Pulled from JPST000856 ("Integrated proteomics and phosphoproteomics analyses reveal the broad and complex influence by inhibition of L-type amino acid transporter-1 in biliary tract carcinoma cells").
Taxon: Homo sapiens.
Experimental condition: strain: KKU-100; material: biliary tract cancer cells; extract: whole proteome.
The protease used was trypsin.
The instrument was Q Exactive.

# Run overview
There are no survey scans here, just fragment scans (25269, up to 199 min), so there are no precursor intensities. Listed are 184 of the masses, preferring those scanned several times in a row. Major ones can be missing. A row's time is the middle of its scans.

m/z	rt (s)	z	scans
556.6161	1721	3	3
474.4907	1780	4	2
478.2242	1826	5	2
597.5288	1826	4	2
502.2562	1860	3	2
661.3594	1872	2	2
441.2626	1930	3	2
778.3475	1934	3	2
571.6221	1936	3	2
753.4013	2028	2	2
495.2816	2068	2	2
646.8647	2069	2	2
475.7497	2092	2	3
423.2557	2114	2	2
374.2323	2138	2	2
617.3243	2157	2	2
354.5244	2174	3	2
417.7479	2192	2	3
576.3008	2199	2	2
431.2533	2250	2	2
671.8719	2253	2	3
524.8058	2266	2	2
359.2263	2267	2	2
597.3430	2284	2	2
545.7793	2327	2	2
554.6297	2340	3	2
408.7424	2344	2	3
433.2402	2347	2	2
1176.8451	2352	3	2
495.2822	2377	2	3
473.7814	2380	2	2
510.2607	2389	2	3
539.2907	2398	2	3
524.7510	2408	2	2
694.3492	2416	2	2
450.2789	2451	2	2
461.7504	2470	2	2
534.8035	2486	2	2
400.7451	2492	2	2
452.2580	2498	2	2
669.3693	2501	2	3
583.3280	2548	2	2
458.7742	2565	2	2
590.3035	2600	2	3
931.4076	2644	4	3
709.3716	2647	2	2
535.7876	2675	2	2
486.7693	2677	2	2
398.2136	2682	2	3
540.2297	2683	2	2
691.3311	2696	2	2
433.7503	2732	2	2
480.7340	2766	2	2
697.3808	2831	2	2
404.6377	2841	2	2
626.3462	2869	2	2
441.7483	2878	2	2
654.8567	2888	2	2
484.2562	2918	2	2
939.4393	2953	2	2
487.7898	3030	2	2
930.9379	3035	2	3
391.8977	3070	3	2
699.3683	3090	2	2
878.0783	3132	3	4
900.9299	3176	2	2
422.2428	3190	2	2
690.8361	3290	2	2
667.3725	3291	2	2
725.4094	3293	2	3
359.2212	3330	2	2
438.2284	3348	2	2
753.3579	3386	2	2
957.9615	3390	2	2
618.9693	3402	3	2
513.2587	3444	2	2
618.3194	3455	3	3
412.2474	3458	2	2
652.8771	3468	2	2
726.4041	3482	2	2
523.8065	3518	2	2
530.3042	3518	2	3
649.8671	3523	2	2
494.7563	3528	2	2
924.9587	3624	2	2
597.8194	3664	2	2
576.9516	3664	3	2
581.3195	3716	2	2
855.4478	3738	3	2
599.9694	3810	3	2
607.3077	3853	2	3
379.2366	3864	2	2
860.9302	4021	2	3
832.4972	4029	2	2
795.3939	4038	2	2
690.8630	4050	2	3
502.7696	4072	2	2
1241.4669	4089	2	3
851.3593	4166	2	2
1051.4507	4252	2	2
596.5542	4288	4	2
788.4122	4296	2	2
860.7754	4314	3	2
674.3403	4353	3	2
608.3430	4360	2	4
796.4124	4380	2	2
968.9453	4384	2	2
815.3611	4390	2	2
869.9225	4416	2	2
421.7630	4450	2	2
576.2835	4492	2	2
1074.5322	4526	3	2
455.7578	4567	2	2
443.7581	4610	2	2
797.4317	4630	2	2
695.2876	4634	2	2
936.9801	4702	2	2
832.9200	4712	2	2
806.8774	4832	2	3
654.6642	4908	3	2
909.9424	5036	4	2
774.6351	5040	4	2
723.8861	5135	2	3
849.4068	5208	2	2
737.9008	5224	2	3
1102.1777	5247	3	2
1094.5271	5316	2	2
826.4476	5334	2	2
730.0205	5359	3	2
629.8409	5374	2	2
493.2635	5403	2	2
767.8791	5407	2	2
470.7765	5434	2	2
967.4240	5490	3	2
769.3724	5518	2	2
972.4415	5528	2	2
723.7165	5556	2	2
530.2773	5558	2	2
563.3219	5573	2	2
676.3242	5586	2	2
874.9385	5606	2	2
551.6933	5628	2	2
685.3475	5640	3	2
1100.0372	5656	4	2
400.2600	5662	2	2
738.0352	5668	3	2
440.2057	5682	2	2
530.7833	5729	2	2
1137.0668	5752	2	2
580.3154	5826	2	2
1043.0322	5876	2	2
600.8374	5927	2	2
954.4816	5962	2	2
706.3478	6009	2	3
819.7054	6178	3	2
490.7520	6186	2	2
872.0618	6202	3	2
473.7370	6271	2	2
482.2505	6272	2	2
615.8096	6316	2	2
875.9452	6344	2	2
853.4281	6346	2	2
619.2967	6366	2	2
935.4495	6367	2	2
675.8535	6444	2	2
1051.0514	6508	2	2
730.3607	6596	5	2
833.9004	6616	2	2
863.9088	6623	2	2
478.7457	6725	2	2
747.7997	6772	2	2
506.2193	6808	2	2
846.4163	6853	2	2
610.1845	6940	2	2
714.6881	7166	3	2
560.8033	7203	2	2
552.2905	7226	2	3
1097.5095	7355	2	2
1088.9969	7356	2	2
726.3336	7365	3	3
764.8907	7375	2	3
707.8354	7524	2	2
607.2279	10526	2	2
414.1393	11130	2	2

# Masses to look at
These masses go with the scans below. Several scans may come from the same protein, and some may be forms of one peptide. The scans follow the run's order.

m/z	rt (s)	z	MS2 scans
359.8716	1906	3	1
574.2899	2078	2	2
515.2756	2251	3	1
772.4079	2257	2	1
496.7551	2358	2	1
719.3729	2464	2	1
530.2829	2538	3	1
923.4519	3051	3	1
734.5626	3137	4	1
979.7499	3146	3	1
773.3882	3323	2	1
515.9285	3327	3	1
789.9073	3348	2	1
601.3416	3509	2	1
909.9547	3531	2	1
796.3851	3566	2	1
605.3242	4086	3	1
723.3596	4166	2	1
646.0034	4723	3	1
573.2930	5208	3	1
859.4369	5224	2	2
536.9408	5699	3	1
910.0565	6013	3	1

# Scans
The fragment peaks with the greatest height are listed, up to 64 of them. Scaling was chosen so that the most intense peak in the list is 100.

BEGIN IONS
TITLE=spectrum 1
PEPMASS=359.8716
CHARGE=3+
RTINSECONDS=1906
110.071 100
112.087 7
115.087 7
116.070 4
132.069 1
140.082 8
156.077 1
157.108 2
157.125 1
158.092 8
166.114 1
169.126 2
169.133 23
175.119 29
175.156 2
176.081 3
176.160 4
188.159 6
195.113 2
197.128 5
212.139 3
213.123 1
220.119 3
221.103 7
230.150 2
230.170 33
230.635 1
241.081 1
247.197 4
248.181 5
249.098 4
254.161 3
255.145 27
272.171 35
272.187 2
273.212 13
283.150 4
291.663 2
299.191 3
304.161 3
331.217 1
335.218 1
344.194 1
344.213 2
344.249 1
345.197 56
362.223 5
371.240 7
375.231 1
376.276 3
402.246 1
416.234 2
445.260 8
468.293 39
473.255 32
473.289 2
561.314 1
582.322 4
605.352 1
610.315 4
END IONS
Candidates: {"(+229.16)-N(+0.98)QHPVPR": "90%", "(+229.16)-NQ(+0.98)HPVPR": "5%"}
Same sequence; the site is what is uncertain.
Peak assignments (first sequence): imm. H at 110.071, imm. R-NH3 at 112.087, y1-H2O at 157.108, y1-NH3 at 158.092, internal-PV-CO at 169.133, y1 at 175.119, internal-PV at 197.128, cleaved tag at 230.170, y2-H2O at 254.161, y2-NH3 at 255.145, y2 at 272.171, b1 at 345.197, y3 at 371.240, a2 at 445.260, y4 at 468.293, b2 at 473.255, a3 at 582.322, y5 at 605.352, b3 at 610.315

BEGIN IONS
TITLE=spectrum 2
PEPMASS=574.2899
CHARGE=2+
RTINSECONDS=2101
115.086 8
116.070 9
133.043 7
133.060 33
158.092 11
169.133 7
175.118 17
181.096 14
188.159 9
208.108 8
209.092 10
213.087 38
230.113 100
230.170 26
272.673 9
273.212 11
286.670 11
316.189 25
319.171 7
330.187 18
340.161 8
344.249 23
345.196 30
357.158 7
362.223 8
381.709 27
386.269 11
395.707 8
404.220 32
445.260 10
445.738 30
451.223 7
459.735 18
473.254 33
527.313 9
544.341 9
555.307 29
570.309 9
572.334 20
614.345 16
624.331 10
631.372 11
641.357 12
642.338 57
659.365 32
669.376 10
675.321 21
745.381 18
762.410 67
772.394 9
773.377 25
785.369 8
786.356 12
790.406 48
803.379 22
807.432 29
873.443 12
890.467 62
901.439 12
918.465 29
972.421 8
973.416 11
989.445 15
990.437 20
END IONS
Candidates: {"(+229.16)-DQPVC(+57.02)SGR": "90%"}
Peak assignments: imm. C(cam) at 133.043, y1-NH3 at 158.092, y1 at 175.118, cleaved tag at 230.170, y3 at 319.171, b1 at 345.196, a2 at 445.260, b2 at 473.254, b3 at 570.309, b4 at 669.376, y6 at 675.321, y7-H2O at 785.369, y7-NH3 at 786.356, y7 at 803.379

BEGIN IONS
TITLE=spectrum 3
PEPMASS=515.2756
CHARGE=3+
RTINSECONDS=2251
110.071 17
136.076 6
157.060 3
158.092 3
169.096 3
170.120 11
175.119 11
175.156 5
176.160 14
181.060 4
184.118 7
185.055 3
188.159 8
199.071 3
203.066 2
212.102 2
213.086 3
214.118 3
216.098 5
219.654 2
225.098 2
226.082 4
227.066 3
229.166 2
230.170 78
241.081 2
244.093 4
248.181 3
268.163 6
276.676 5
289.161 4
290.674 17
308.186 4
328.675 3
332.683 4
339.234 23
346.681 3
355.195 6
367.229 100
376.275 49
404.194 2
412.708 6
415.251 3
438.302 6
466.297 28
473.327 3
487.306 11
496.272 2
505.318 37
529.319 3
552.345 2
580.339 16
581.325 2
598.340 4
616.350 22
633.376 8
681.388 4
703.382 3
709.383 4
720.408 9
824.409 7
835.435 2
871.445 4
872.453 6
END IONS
Candidates: {"(+229.16)-HVNEDSQEK(+229.16)": "99%"}
Peak assignments: imm. H at 110.071, b1 2+ at 184.118, internal-DS-H2O at 185.055, internal-DS at 203.066, internal-VN at 214.118, internal-SQ at 216.098, internal-NE-H2O at 226.082, cleaved tag at 230.170, internal-NE at 244.093, b3 2+ at 290.674, y3-H2O 2+ at 308.186, a1 at 339.234, b4-NH3 2+ at 346.681, b4 2+ at 355.195, b1 at 367.229, y1 at 376.275, b5-NH3 2+ at 404.194, b5 2+ at 412.708, a2 at 438.302, b2 at 466.297, y2-H2O at 487.306, y2 at 505.318, a3 at 552.345, b3 at 580.339, y3-NH3 at 616.350, y3 at 633.376, a4 at 681.388, y4-NH3 at 703.382, b4 at 709.383, y4 at 720.408, b5 at 824.409, y5 at 835.435

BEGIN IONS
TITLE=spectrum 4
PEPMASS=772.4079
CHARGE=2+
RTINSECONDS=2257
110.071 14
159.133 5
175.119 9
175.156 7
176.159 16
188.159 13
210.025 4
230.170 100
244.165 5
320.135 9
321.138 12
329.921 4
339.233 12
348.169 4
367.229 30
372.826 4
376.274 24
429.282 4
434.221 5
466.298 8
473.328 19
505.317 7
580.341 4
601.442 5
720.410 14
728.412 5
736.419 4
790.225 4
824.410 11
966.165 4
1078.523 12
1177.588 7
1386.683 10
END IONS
The same neutral mass as scan 3, at another charge and at about the same time. The peaks in common include that scan's b1, b2, b3, b5, y1, y2 and y4.
Candidates: {"(+229.16)-HVNEDSQEK(+229.16)": "99%"}
Peak assignments: imm. H at 110.071, cleaved tag at 230.170, a1 at 339.233, b1 at 367.229, y1 at 376.274, b2 at 466.298, y2 at 505.317, b3 at 580.341, y4 at 720.410, b5 at 824.410, y7 at 1078.523, y8 at 1177.588

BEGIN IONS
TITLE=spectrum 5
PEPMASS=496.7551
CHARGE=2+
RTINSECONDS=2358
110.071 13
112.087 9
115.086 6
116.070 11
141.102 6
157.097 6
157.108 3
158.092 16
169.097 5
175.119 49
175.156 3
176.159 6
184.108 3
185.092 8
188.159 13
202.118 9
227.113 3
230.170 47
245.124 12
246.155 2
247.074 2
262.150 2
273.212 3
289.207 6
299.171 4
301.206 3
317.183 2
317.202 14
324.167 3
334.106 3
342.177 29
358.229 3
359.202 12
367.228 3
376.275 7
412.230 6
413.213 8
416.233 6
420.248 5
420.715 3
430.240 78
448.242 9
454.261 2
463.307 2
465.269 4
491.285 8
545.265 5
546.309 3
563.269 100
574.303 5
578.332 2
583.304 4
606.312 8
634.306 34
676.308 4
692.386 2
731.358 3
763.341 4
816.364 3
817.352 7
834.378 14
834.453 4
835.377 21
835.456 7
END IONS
Candidates: {"(+229.16)-SMDAPSR": "99%"}
Peak assignments: imm. R-NH3 at 112.087, internal-AP-CO at 141.102, internal-PS-CO at 157.097, y1-H2O at 157.108, y1-NH3 at 158.092, internal-AP at 169.097, y1 at 175.119, internal-PS at 185.092, cleaved tag at 230.170, y2-NH3 at 245.124, internal-MD at 247.074, y2 at 262.150, a1 at 289.207, b1 at 317.202, y3-NH3 at 342.177, y3 at 359.202, y4-H2O at 412.230, y4-NH3 at 413.213, a2 at 420.248, y4 at 430.240, b2 at 448.242, y5 at 545.265, b3 at 563.269, a4 at 606.312, b4 at 634.306, y6 at 676.308, b5 at 731.358

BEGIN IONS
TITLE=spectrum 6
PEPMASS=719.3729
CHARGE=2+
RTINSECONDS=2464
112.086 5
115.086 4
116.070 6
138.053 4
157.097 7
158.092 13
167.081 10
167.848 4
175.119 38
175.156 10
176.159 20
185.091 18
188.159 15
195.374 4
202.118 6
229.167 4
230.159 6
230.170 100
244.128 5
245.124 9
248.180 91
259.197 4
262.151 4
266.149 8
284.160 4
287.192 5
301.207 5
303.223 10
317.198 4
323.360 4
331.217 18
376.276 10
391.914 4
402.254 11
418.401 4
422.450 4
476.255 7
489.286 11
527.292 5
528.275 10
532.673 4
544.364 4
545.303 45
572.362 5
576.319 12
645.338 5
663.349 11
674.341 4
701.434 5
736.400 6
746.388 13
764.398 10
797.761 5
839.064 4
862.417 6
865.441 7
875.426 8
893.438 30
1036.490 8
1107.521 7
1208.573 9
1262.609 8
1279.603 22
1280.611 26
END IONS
Candidates: {"(+229.16)-TASSSTEPSVSR": "99%"}
Peak assignments: imm. R-NH3 at 112.086, y1-NH3 at 158.092, y1 at 175.119, cleaved tag at 230.170, y2-NH3 at 245.124, y2 at 262.151, internal-PSV-H2O at 266.149, internal-PSV at 284.160, a1 at 303.223, b1 at 331.217, b2 at 402.254, b3 at 489.286, y5-H2O at 527.292, y5-NH3 at 528.275, y5 at 545.303, b4 at 576.319, b5-H2O at 645.338, b5 at 663.349, y6 at 674.341, a6 at 736.400, b6-H2O at 746.388, b6 at 764.398, y8 at 862.417, a7 at 865.441, b7-H2O at 875.426, b7 at 893.438, y10 at 1036.490, y11 at 1107.521

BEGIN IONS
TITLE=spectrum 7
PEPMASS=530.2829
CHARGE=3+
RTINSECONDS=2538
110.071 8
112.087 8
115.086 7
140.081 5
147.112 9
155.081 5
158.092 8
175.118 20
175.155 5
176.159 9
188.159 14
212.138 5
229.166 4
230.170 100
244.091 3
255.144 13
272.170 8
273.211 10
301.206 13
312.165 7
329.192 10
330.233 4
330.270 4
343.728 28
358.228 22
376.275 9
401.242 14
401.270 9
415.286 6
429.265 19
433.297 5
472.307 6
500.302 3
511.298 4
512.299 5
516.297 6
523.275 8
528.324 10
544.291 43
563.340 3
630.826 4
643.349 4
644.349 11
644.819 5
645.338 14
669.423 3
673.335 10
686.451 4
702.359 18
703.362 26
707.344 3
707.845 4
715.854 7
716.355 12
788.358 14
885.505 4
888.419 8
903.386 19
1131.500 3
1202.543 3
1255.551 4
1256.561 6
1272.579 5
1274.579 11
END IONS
Candidates: {"(+229.16)-AGADEDDK(+229.16)GPR": "99%"}
Peak assignments: imm. R-NH3 at 112.087, internal-GP at 155.081, y1-NH3 at 158.092, y1 at 175.118, cleaved tag at 230.170, internal-GAD at 244.091, y2-NH3 at 255.144, y2 at 272.170, a1 at 273.211, b1 at 301.206, y3-NH3 at 312.165, y3 at 329.192, a2 at 330.233, y4 2+ at 343.728, b2 at 358.228, y5 2+ at 401.242, a3 at 401.270, internal-K(+229.16)G at 415.286, b3 at 429.265, a4 at 516.297, y7 2+ at 523.275, b4 at 544.291, b8 2+ at 630.826, y10 2+ at 644.819, a5 at 645.338, y4-NH3 at 669.423, b5 at 673.335, y4 at 686.451, b6 at 788.358, b7 at 903.386

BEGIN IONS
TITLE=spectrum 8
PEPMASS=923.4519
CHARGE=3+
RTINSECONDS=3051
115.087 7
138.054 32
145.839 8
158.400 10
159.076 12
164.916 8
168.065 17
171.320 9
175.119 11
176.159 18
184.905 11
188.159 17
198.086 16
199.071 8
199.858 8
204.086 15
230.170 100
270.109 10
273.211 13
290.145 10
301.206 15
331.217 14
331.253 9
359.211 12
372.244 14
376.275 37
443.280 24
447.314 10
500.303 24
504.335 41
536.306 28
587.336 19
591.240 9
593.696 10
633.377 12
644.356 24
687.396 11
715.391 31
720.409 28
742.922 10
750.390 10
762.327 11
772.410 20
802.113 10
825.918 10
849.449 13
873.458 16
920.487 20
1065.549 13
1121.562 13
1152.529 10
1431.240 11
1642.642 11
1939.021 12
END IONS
Candidates: no confident match

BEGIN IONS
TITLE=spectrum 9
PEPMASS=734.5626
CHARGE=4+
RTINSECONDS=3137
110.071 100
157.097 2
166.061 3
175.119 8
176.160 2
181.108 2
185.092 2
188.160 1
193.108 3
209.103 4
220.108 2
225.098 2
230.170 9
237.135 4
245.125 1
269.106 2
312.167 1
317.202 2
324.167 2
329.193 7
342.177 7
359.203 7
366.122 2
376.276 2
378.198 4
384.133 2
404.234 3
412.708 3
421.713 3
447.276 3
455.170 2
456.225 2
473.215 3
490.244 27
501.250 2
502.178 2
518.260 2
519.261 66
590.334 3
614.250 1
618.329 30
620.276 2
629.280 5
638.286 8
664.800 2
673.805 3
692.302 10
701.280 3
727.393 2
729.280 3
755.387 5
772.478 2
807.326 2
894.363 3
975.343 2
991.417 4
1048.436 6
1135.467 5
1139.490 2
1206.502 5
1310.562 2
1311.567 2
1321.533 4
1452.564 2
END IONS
Candidates: {"(+229.16)-SSDVHSSGSSDAHMDASGPSDSDMPSR": "99%"}
Peak assignments: imm. H at 110.071, internal-PS-CO at 157.097, y1 at 175.119, internal-AH-CO at 181.108, internal-PS at 185.092, internal-AH at 209.103, internal-HS at 225.098, cleaved tag at 230.170, internal-VH at 237.135, y2-NH3 at 245.125, internal-HM at 269.106, b1 at 317.202, internal-VHS at 324.167, y3-NH3 at 342.177, y3 at 359.203, b5 2+ at 378.198, internal-HMD at 384.133, b2 at 404.234, b6-H2O 2+ at 412.708, b6 2+ at 421.713, internal-DAHM at 455.170, b7-H2O 2+ at 456.225, y4-NH3 at 473.215, y4 at 490.244, b3-H2O at 501.250, internal-PSDSD at 502.178, b3 at 519.261, a4 at 590.334, b4 at 618.329, b11-H2O 2+ at 629.280, b11 2+ at 638.286, b12-H2O 2+ at 664.800, b12 2+ at 673.805, y6 at 692.302, a5 at 727.393, b5 at 755.387, y7 at 807.326, y8 at 894.363, y9 at 991.417, y10 at 1048.436, y11 at 1135.467, y12 at 1206.502, y13 at 1321.533, y14 at 1452.564

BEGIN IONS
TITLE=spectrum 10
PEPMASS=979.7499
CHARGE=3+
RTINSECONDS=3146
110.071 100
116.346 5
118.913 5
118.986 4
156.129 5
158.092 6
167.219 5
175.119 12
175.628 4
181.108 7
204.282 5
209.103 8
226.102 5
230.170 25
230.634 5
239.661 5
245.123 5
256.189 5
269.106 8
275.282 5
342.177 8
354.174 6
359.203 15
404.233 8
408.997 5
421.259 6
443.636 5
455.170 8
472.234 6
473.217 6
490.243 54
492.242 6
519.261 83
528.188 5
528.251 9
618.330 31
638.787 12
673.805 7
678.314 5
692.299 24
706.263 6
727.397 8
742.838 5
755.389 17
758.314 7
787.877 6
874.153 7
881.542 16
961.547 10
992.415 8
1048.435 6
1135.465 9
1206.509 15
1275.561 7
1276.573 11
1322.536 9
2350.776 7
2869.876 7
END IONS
Candidates: {"(+229.16)-SSDVHSSGSSDAHMDASGPSDSDMPSR as its M+2 isotope": "99%"}
Peak assignments: imm. H at 110.071, y1-NH3 at 158.092, y1 at 175.119, internal-AH-CO at 181.108, internal-AH at 209.103, cleaved tag at 230.170, y2-NH3 at 245.123, internal-HM at 269.106, y3-NH3 at 342.177, y3 at 359.203, b2 at 404.233, internal-DAHM at 455.170, y4-H2O at 472.234, y4-NH3 at 473.217, y4 at 490.243, b3 at 519.261, b9-H2O 2+ at 528.251, b4 at 618.330, b12 2+ at 673.805, y6 at 692.299, a5 at 727.397, b5 at 755.389, y10 at 1048.435, y11 at 1135.465, y12 at 1206.509, b11 at 1275.561, b11 isotope at 1276.573

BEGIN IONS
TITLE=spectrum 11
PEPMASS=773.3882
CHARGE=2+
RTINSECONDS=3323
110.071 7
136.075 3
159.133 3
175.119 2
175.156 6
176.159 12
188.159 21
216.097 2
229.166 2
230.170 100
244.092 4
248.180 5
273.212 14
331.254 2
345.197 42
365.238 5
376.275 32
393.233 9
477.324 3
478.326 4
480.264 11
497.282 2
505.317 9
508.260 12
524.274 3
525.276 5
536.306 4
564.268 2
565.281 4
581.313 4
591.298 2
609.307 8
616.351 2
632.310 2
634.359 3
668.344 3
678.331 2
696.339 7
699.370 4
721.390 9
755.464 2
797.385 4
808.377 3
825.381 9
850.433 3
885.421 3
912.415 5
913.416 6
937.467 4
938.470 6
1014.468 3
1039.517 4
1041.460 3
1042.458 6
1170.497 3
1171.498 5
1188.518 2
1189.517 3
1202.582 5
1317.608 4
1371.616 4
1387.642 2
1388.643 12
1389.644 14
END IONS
Candidates: {"(+229.16)-DYTSESEEK(+229.16)": "99%"}
Peak assignments: imm. Y at 136.075, cleaved tag at 230.170, b1 at 345.197, y1 at 376.275, a2 at 480.264, y2 at 505.317, b2 at 508.260, a3 at 581.313, b3-H2O at 591.298, b3 at 609.307, y3-H2O at 616.351, y3 at 634.359, a4 at 668.344, b4-H2O at 678.331, b4 at 696.339, y4 at 721.390, a5 at 797.385, b5 at 825.381, y5 at 850.433, b6 at 912.415, y6 at 937.467, b7 at 1041.460, b8 at 1170.497

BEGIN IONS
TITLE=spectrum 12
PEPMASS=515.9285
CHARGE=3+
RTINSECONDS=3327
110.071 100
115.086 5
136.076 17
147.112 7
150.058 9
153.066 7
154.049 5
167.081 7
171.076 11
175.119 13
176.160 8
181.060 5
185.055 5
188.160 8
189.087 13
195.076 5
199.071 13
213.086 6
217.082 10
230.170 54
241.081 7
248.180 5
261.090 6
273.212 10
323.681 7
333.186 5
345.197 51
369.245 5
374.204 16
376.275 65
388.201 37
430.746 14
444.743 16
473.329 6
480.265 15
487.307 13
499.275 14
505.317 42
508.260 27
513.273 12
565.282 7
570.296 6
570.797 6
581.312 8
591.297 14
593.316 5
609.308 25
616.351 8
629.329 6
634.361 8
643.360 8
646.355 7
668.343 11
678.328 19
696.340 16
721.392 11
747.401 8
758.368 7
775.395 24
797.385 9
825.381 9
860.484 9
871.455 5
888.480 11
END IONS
The same neutral mass as scan 11, in a different charge state and at about the same time. Recurring here: scan 11's b2, b3, b4, b5, y1, y2, y3 and y4.
Candidates: {"(+229.16)-DYTSESEEK(+229.16)": "99%"}
Peak assignments: imm. Y at 136.076, cleaved tag at 230.170, b1 at 345.197, y1 at 376.275, a2 at 480.265, y2-H2O at 487.307, y2 at 505.317, b2 at 508.260, a3 at 581.312, b3-H2O at 591.297, b3 at 609.308, y3-H2O at 616.351, y3 at 634.361, a4 at 668.343, b4-H2O at 678.328, b4 at 696.340, y4 at 721.392, a5 at 797.385, b5 at 825.381

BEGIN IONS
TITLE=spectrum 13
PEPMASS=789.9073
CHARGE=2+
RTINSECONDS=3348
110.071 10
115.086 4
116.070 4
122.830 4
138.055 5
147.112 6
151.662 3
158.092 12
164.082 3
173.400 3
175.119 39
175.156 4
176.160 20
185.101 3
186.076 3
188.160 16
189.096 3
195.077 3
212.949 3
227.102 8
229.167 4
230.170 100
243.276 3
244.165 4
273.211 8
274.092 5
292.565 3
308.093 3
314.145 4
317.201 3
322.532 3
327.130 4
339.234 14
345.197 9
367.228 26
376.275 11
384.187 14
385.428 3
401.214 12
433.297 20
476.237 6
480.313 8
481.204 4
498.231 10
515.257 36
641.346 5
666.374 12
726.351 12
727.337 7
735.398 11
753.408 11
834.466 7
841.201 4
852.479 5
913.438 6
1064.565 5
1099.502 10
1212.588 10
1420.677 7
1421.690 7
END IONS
Candidates: {"(+229.16)-HLGESVPDNPER": "99%"}
Peak assignments: imm. H at 110.071, y1-NH3 at 158.092, y1 at 175.119, internal-PE at 227.102, cleaved tag at 230.170, internal-PDN at 327.130, a1 at 339.234, b1 at 367.228, y3-NH3 at 384.187, y3 at 401.214, b2 at 480.313, y4-NH3 at 498.231, y4 at 515.257, b4 at 666.374, y6 at 727.337, b5-H2O at 735.398, b5 at 753.408, b6-H2O at 834.466, b6 at 852.479, y8 at 913.438, b8 at 1064.565, y10 at 1099.502, y11 at 1212.588

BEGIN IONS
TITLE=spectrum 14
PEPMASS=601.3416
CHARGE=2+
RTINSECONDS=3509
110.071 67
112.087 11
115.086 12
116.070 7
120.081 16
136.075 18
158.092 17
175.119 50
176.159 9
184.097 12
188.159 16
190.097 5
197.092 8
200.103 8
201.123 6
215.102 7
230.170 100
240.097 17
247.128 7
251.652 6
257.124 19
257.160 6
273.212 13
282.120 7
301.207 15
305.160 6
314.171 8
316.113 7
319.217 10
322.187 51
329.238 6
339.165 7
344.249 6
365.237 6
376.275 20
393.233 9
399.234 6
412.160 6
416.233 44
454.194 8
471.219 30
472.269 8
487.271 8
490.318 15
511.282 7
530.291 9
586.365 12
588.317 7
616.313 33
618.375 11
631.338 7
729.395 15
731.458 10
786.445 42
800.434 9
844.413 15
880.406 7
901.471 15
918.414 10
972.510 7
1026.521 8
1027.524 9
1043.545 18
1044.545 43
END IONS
Candidates: {"(+229.16)-AN(+0.98)AEIAQVR": "99%"}
Peak assignments: imm. R-NH3 at 112.087, y1-NH3 at 158.092, y1 at 175.119, cleaved tag at 230.170, y2-NH3 at 257.160, a1 at 273.212, b1 at 301.207, internal-AEI at 314.171, internal-N(+0.98)AE at 316.113, b2 at 416.233, b3 at 487.271, y5 at 586.365, a4 at 588.317, b4 at 616.313, b5 at 729.395, y7 at 786.445, b6 at 800.434, y8 at 901.471

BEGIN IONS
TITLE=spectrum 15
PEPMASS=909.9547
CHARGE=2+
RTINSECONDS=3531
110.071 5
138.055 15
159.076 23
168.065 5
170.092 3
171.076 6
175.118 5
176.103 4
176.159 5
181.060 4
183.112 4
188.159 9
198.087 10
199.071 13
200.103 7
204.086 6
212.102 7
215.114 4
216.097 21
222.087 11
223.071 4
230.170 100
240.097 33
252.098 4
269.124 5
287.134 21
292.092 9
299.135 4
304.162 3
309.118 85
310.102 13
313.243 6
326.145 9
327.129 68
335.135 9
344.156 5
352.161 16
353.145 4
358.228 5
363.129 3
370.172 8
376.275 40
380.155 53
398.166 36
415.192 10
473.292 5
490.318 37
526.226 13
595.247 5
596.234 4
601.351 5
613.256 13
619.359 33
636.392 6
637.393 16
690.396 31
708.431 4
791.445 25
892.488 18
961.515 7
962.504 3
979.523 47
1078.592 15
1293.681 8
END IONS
Candidates: unassigned

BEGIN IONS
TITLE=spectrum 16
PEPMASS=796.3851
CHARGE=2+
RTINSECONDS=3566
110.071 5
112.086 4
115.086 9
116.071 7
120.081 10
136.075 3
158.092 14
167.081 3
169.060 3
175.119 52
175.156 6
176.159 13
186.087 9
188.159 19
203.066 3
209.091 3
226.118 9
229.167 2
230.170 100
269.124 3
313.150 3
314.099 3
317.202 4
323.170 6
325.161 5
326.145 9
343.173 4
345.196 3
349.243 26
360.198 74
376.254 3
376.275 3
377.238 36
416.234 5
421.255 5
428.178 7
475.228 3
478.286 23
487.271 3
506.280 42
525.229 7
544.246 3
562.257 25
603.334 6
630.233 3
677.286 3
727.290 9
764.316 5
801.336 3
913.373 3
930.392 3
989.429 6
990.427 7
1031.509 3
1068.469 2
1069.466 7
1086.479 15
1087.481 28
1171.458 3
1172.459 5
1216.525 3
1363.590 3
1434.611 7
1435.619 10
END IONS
Candidates: {"(+229.16)-FEPPQSDSDGQR": "99%"}
Peak assignments: imm. R-NH3 at 112.086, imm. F at 120.081, y1-NH3 at 158.092, y1 at 175.119, internal-GQ at 186.087, internal-SD at 203.066, internal-PQ at 226.118, cleaved tag at 230.170, internal-PQS at 313.150, internal-PPQ at 323.170, y3-NH3 at 343.173, a1 at 349.243, y3 at 360.198, b1 at 377.238, internal-PQSD at 428.178, y4 at 475.228, a2 at 478.286, b2 at 506.280, internal-PPQSD at 525.229, y5-H2O at 544.246, y5 at 562.257, b3 at 603.334, internal-PQSDSD at 630.233, y6 at 677.286, y7 at 764.316, y9 at 989.429, y10-H2O at 1068.469, y10 at 1086.479

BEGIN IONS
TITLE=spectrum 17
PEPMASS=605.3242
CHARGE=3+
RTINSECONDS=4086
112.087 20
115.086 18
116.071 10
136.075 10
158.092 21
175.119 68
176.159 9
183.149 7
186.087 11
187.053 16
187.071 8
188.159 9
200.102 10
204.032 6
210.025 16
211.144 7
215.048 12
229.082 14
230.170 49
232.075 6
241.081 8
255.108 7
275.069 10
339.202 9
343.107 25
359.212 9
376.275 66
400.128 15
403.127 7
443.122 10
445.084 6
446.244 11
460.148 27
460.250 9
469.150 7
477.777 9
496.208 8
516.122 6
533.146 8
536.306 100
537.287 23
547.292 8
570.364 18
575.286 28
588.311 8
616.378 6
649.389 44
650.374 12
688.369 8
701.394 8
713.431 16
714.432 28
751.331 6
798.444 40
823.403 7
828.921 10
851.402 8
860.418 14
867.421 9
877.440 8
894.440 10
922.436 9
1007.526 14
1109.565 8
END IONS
Candidates: {"(+229.16)-ESELGDRPLQVGER": "99%"}
Peak assignments: imm. R-NH3 at 112.087, y1-NH3 at 158.092, y1 at 175.119, cleaved tag at 230.170, internal-PLQ at 339.202, b1 at 359.212, b2 at 446.244, y4 at 460.250, y8 2+ at 477.777, a3 at 547.292, b3 at 575.286, y5 at 588.311, b4 at 688.369, y6 at 701.394, y7 at 798.444, b6 at 860.418, y10-NH3 at 1109.565

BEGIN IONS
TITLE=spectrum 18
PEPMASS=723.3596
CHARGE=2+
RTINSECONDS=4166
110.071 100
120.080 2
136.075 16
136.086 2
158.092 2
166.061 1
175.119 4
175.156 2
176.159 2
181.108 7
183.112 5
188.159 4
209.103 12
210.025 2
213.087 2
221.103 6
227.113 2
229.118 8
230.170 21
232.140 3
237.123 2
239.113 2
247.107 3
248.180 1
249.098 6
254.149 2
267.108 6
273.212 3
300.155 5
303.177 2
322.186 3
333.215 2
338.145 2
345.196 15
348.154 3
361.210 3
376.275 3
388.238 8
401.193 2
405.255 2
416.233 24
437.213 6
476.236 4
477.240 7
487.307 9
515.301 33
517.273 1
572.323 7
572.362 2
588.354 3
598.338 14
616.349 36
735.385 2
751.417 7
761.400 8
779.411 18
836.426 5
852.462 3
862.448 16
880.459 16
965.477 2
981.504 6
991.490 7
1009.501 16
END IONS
Candidates: no peptide assigned

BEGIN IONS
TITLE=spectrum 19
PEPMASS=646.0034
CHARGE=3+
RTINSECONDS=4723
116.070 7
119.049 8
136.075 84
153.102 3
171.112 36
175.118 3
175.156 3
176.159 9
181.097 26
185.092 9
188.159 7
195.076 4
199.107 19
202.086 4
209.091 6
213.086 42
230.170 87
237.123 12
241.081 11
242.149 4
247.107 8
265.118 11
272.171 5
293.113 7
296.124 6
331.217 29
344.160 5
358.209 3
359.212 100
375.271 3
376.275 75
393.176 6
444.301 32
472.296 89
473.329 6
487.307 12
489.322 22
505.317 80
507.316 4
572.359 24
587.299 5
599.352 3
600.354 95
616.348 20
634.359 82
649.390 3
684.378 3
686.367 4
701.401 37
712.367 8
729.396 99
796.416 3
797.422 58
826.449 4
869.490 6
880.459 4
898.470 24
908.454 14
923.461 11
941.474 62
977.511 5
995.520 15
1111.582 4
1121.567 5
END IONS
Candidates: {"(+229.16)-EIQEPDPTYEEK(+229.16)": "99%"}
Peak assignments: imm. Y at 136.075, internal-PT-CO at 171.112, internal-PT-H2O at 181.097, internal-PD-CO at 185.092, internal-PT at 199.107, internal-PD at 213.086, cleaved tag at 230.170, internal-TY-CO at 237.123, internal-IQ at 242.149, internal-TY-H2O at 247.107, internal-TY at 265.118, internal-YE at 293.113, a1 at 331.217, b1 at 359.212, y1 at 376.275, a2 at 444.301, b2 at 472.296, y2-H2O at 487.307, y2 at 505.317, a3 at 572.359, b3 at 600.354, y3-H2O at 616.348, y3 at 634.359, a4 at 701.401, b4-NH3 at 712.367, b4 at 729.396, y4 at 797.422, b5 at 826.449, y5-H2O at 880.459, y5 at 898.470, b6-H2O at 923.461, b6 at 941.474, y6-H2O at 977.511, y6 at 995.520, b8-H2O at 1121.567

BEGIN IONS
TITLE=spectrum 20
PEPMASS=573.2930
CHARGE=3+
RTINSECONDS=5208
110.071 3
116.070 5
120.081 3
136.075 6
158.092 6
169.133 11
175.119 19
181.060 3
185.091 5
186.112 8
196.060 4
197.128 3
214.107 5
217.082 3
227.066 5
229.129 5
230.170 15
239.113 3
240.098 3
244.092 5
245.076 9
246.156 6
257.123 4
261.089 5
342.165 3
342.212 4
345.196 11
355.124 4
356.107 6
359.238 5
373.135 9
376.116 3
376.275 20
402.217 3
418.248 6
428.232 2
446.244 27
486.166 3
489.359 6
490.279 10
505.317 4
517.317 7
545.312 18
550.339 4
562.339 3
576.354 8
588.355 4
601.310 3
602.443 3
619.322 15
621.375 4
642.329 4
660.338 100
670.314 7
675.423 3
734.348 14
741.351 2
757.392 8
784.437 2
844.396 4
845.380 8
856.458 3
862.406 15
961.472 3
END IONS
Candidates: {"(+229.16)-DTVDPVQDEMLAR": "99%"}
Peak assignments: y1-NH3 at 158.092, internal-PV-CO at 169.133, y1 at 175.119, internal-PV at 197.128, internal-DE-CO at 217.082, internal-DE-H2O at 227.066, y2-NH3 at 229.129, cleaved tag at 230.170, internal-QD at 244.092, internal-DE at 245.076, y2 at 246.156, internal-EM at 261.089, y3-NH3 at 342.212, b1 at 345.196, internal-QDE-H2O at 355.124, y3 at 359.238, internal-QDE at 373.135, internal-DEM at 376.116, a2 at 418.248, b2-H2O at 428.232, b2 at 446.244, y4 at 490.279, a3 at 517.317, b3 at 545.312, y5-H2O at 601.310, y5 at 619.322, b4-H2O at 642.329, b4 at 660.338, y6 at 734.348, b5 at 757.392, y7-H2O at 844.396, y7-NH3 at 845.380, b6 at 856.458, y7 at 862.406, y8 at 961.472

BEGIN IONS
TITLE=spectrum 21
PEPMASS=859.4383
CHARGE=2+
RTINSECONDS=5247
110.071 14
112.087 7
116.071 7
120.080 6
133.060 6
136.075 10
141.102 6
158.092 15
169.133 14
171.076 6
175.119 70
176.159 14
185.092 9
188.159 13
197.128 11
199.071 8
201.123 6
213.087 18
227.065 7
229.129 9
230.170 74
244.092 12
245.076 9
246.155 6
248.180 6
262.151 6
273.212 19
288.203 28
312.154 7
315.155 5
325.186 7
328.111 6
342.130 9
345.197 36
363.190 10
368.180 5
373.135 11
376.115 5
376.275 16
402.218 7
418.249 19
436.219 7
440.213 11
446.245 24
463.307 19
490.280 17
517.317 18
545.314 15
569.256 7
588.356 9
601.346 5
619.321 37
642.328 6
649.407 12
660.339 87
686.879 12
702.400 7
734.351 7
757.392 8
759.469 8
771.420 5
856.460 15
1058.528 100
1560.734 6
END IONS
The same neutral mass as scan 20, at another charge. Recurring here: scan 20's b4, b5, b6, y1, y2, y4, y5 and y6.
Candidates: {"(+229.16)-DTVDPVQDEMLAR": "99%"}
Peak assignments: imm. R-NH3 at 112.087, y1-NH3 at 158.092, internal-PV-CO at 169.133, y1 at 175.119, internal-DP-CO at 185.092, internal-PV at 197.128, internal-TV at 201.123, internal-DP at 213.087, internal-DE-H2O at 227.065, y2-NH3 at 229.129, cleaved tag at 230.170, internal-QD at 244.092, internal-DE at 245.076, y2 at 246.155, internal-VDP at 312.154, internal-PVQ at 325.186, b1 at 345.197, internal-QDE at 373.135, internal-DEM at 376.115, a2 at 418.249, internal-DPVQ at 440.213, b2 at 446.245, y4 at 490.280, a3 at 517.317, b3 at 545.314, internal-PVQDE at 569.256, y5 at 619.321, b4-H2O at 642.328, b4 at 660.339, y6 at 734.351, b5 at 757.392, b6 at 856.460, y9 at 1058.528

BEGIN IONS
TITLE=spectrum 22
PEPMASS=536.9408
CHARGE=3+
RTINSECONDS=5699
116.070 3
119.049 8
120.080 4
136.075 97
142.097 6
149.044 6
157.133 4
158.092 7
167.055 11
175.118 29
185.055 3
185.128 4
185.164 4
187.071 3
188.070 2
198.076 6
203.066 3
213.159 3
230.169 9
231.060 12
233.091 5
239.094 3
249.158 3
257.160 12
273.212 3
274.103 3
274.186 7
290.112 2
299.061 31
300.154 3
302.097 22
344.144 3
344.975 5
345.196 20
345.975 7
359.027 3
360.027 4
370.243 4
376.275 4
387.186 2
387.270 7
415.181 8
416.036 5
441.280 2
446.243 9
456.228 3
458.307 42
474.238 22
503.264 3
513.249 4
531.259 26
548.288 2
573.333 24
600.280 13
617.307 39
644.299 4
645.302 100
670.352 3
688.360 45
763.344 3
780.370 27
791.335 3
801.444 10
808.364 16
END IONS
Candidates: {"(+229.16)-DEGNYLDDALVR": "99%"}
Peak assignments: imm. Y at 136.075, internal-AL-CO at 157.133, y1-NH3 at 158.092, y1 at 175.118, internal-AL at 185.128, internal-LV-CO at 185.164, internal-EG at 187.071, internal-DD-CO at 203.066, internal-LV at 213.159, cleaved tag at 230.169, internal-DD at 231.060, y2-NH3 at 257.160, y2 at 274.186, internal-DAL at 300.154, internal-DDA at 302.097, internal-LDD at 344.144, b1 at 345.196, y3-NH3 at 370.243, y3 at 387.270, internal-LDDA at 415.181, y4-NH3 at 441.280, a2 at 446.243, b2-H2O at 456.228, y4 at 458.307, b2 at 474.238, a3 at 503.264, b3-H2O at 513.249, b3 at 531.259, y5 at 573.333, a4 at 617.307, b4 at 645.302, y6-H2O at 670.352, y6 at 688.360, a5 at 780.370, b5-NH3 at 791.335, y7 at 801.444, b5 at 808.364

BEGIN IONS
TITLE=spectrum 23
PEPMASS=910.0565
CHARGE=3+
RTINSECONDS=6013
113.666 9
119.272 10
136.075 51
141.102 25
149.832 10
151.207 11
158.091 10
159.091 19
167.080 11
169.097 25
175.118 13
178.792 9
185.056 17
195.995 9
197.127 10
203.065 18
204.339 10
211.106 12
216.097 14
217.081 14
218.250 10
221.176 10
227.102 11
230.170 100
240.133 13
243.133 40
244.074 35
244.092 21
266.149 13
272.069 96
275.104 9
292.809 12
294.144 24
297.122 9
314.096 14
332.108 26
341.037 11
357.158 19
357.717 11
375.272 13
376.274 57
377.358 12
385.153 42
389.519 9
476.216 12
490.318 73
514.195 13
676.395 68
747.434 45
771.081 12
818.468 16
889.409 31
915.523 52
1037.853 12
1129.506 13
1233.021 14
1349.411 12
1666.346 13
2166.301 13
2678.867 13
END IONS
Candidates: no peptide assigned

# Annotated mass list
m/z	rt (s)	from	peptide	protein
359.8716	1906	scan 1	(+229.16)-N(+0.98)QHPVPR (site uncertain)	TACC2
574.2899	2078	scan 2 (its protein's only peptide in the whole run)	(+229.16)-DQPVC(+57.02)SGR	ITGB8 (rests on one peptide)
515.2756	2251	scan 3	(+229.16)-HVNEDSQEK(+229.16)	POLR2A
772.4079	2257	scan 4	(+229.16)-HVNEDSQEK(+229.16)	POLR2A
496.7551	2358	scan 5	(+229.16)-SMDAPSR	U2SURP
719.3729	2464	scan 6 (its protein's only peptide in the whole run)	(+229.16)-TASSSTEPSVSR	OSBPL6 (rests on one peptide)
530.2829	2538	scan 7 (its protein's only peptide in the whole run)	(+229.16)-AGADEDDK(+229.16)GPR	BRD2 (rests on one peptide)
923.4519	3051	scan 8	unlabelled	-
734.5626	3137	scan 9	(+229.16)-SSDVHSSGSSDAHMDASGPSDSDMPSR	U2SURP
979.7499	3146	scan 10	(+229.16)-SSDVHSSGSSDAHMDASGPSDSDMPSR as its M+2 isotope	U2SURP
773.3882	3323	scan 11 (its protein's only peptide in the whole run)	(+229.16)-DYTSESEEK(+229.16)	GRAMD1B (rests on one peptide)
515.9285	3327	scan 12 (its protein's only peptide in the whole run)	(+229.16)-DYTSESEEK(+229.16)	GRAMD1B (rests on one peptide)
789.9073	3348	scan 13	(+229.16)-HLGESVPDNPER	BTN2A1
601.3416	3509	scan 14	(+229.16)-AN(+0.98)AEIAQVR	TACC2
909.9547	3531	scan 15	unlabelled	-
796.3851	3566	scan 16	(+229.16)-FEPPQSDSDGQR	U2SURP
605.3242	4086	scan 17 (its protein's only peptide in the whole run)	(+229.16)-ESELGDRPLQVGER	SMCHD1 (rests on one peptide)
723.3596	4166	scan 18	unlabelled	-
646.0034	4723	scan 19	(+229.16)-EIQEPDPTYEEK(+229.16)	SMARCA5
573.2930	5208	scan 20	(+229.16)-DTVDPVQDEMLAR	MCM2
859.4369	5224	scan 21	(+229.16)-DTVDPVQDEMLAR	MCM2
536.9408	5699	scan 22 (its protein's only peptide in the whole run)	(+229.16)-DEGNYLDDALVR	ANXA4 (rests on one peptide)
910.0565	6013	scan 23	unlabelled	-

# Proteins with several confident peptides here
- Scans 1 and 14: 2 peptides of Transforming acidic coiled-coil-containing protein 2 (TACC2, O95359). These scans cover residues 2591-2597 and 2888-2896 of its 2948 residues.
- Scans 5, 9, 10 and 16: 3 peptides of U2 snRNP-associated SURP motif-containing protein (U2SURP, O15042). These scans cover residues 18-44, 231-242 and 244-250 of its 1029 residues.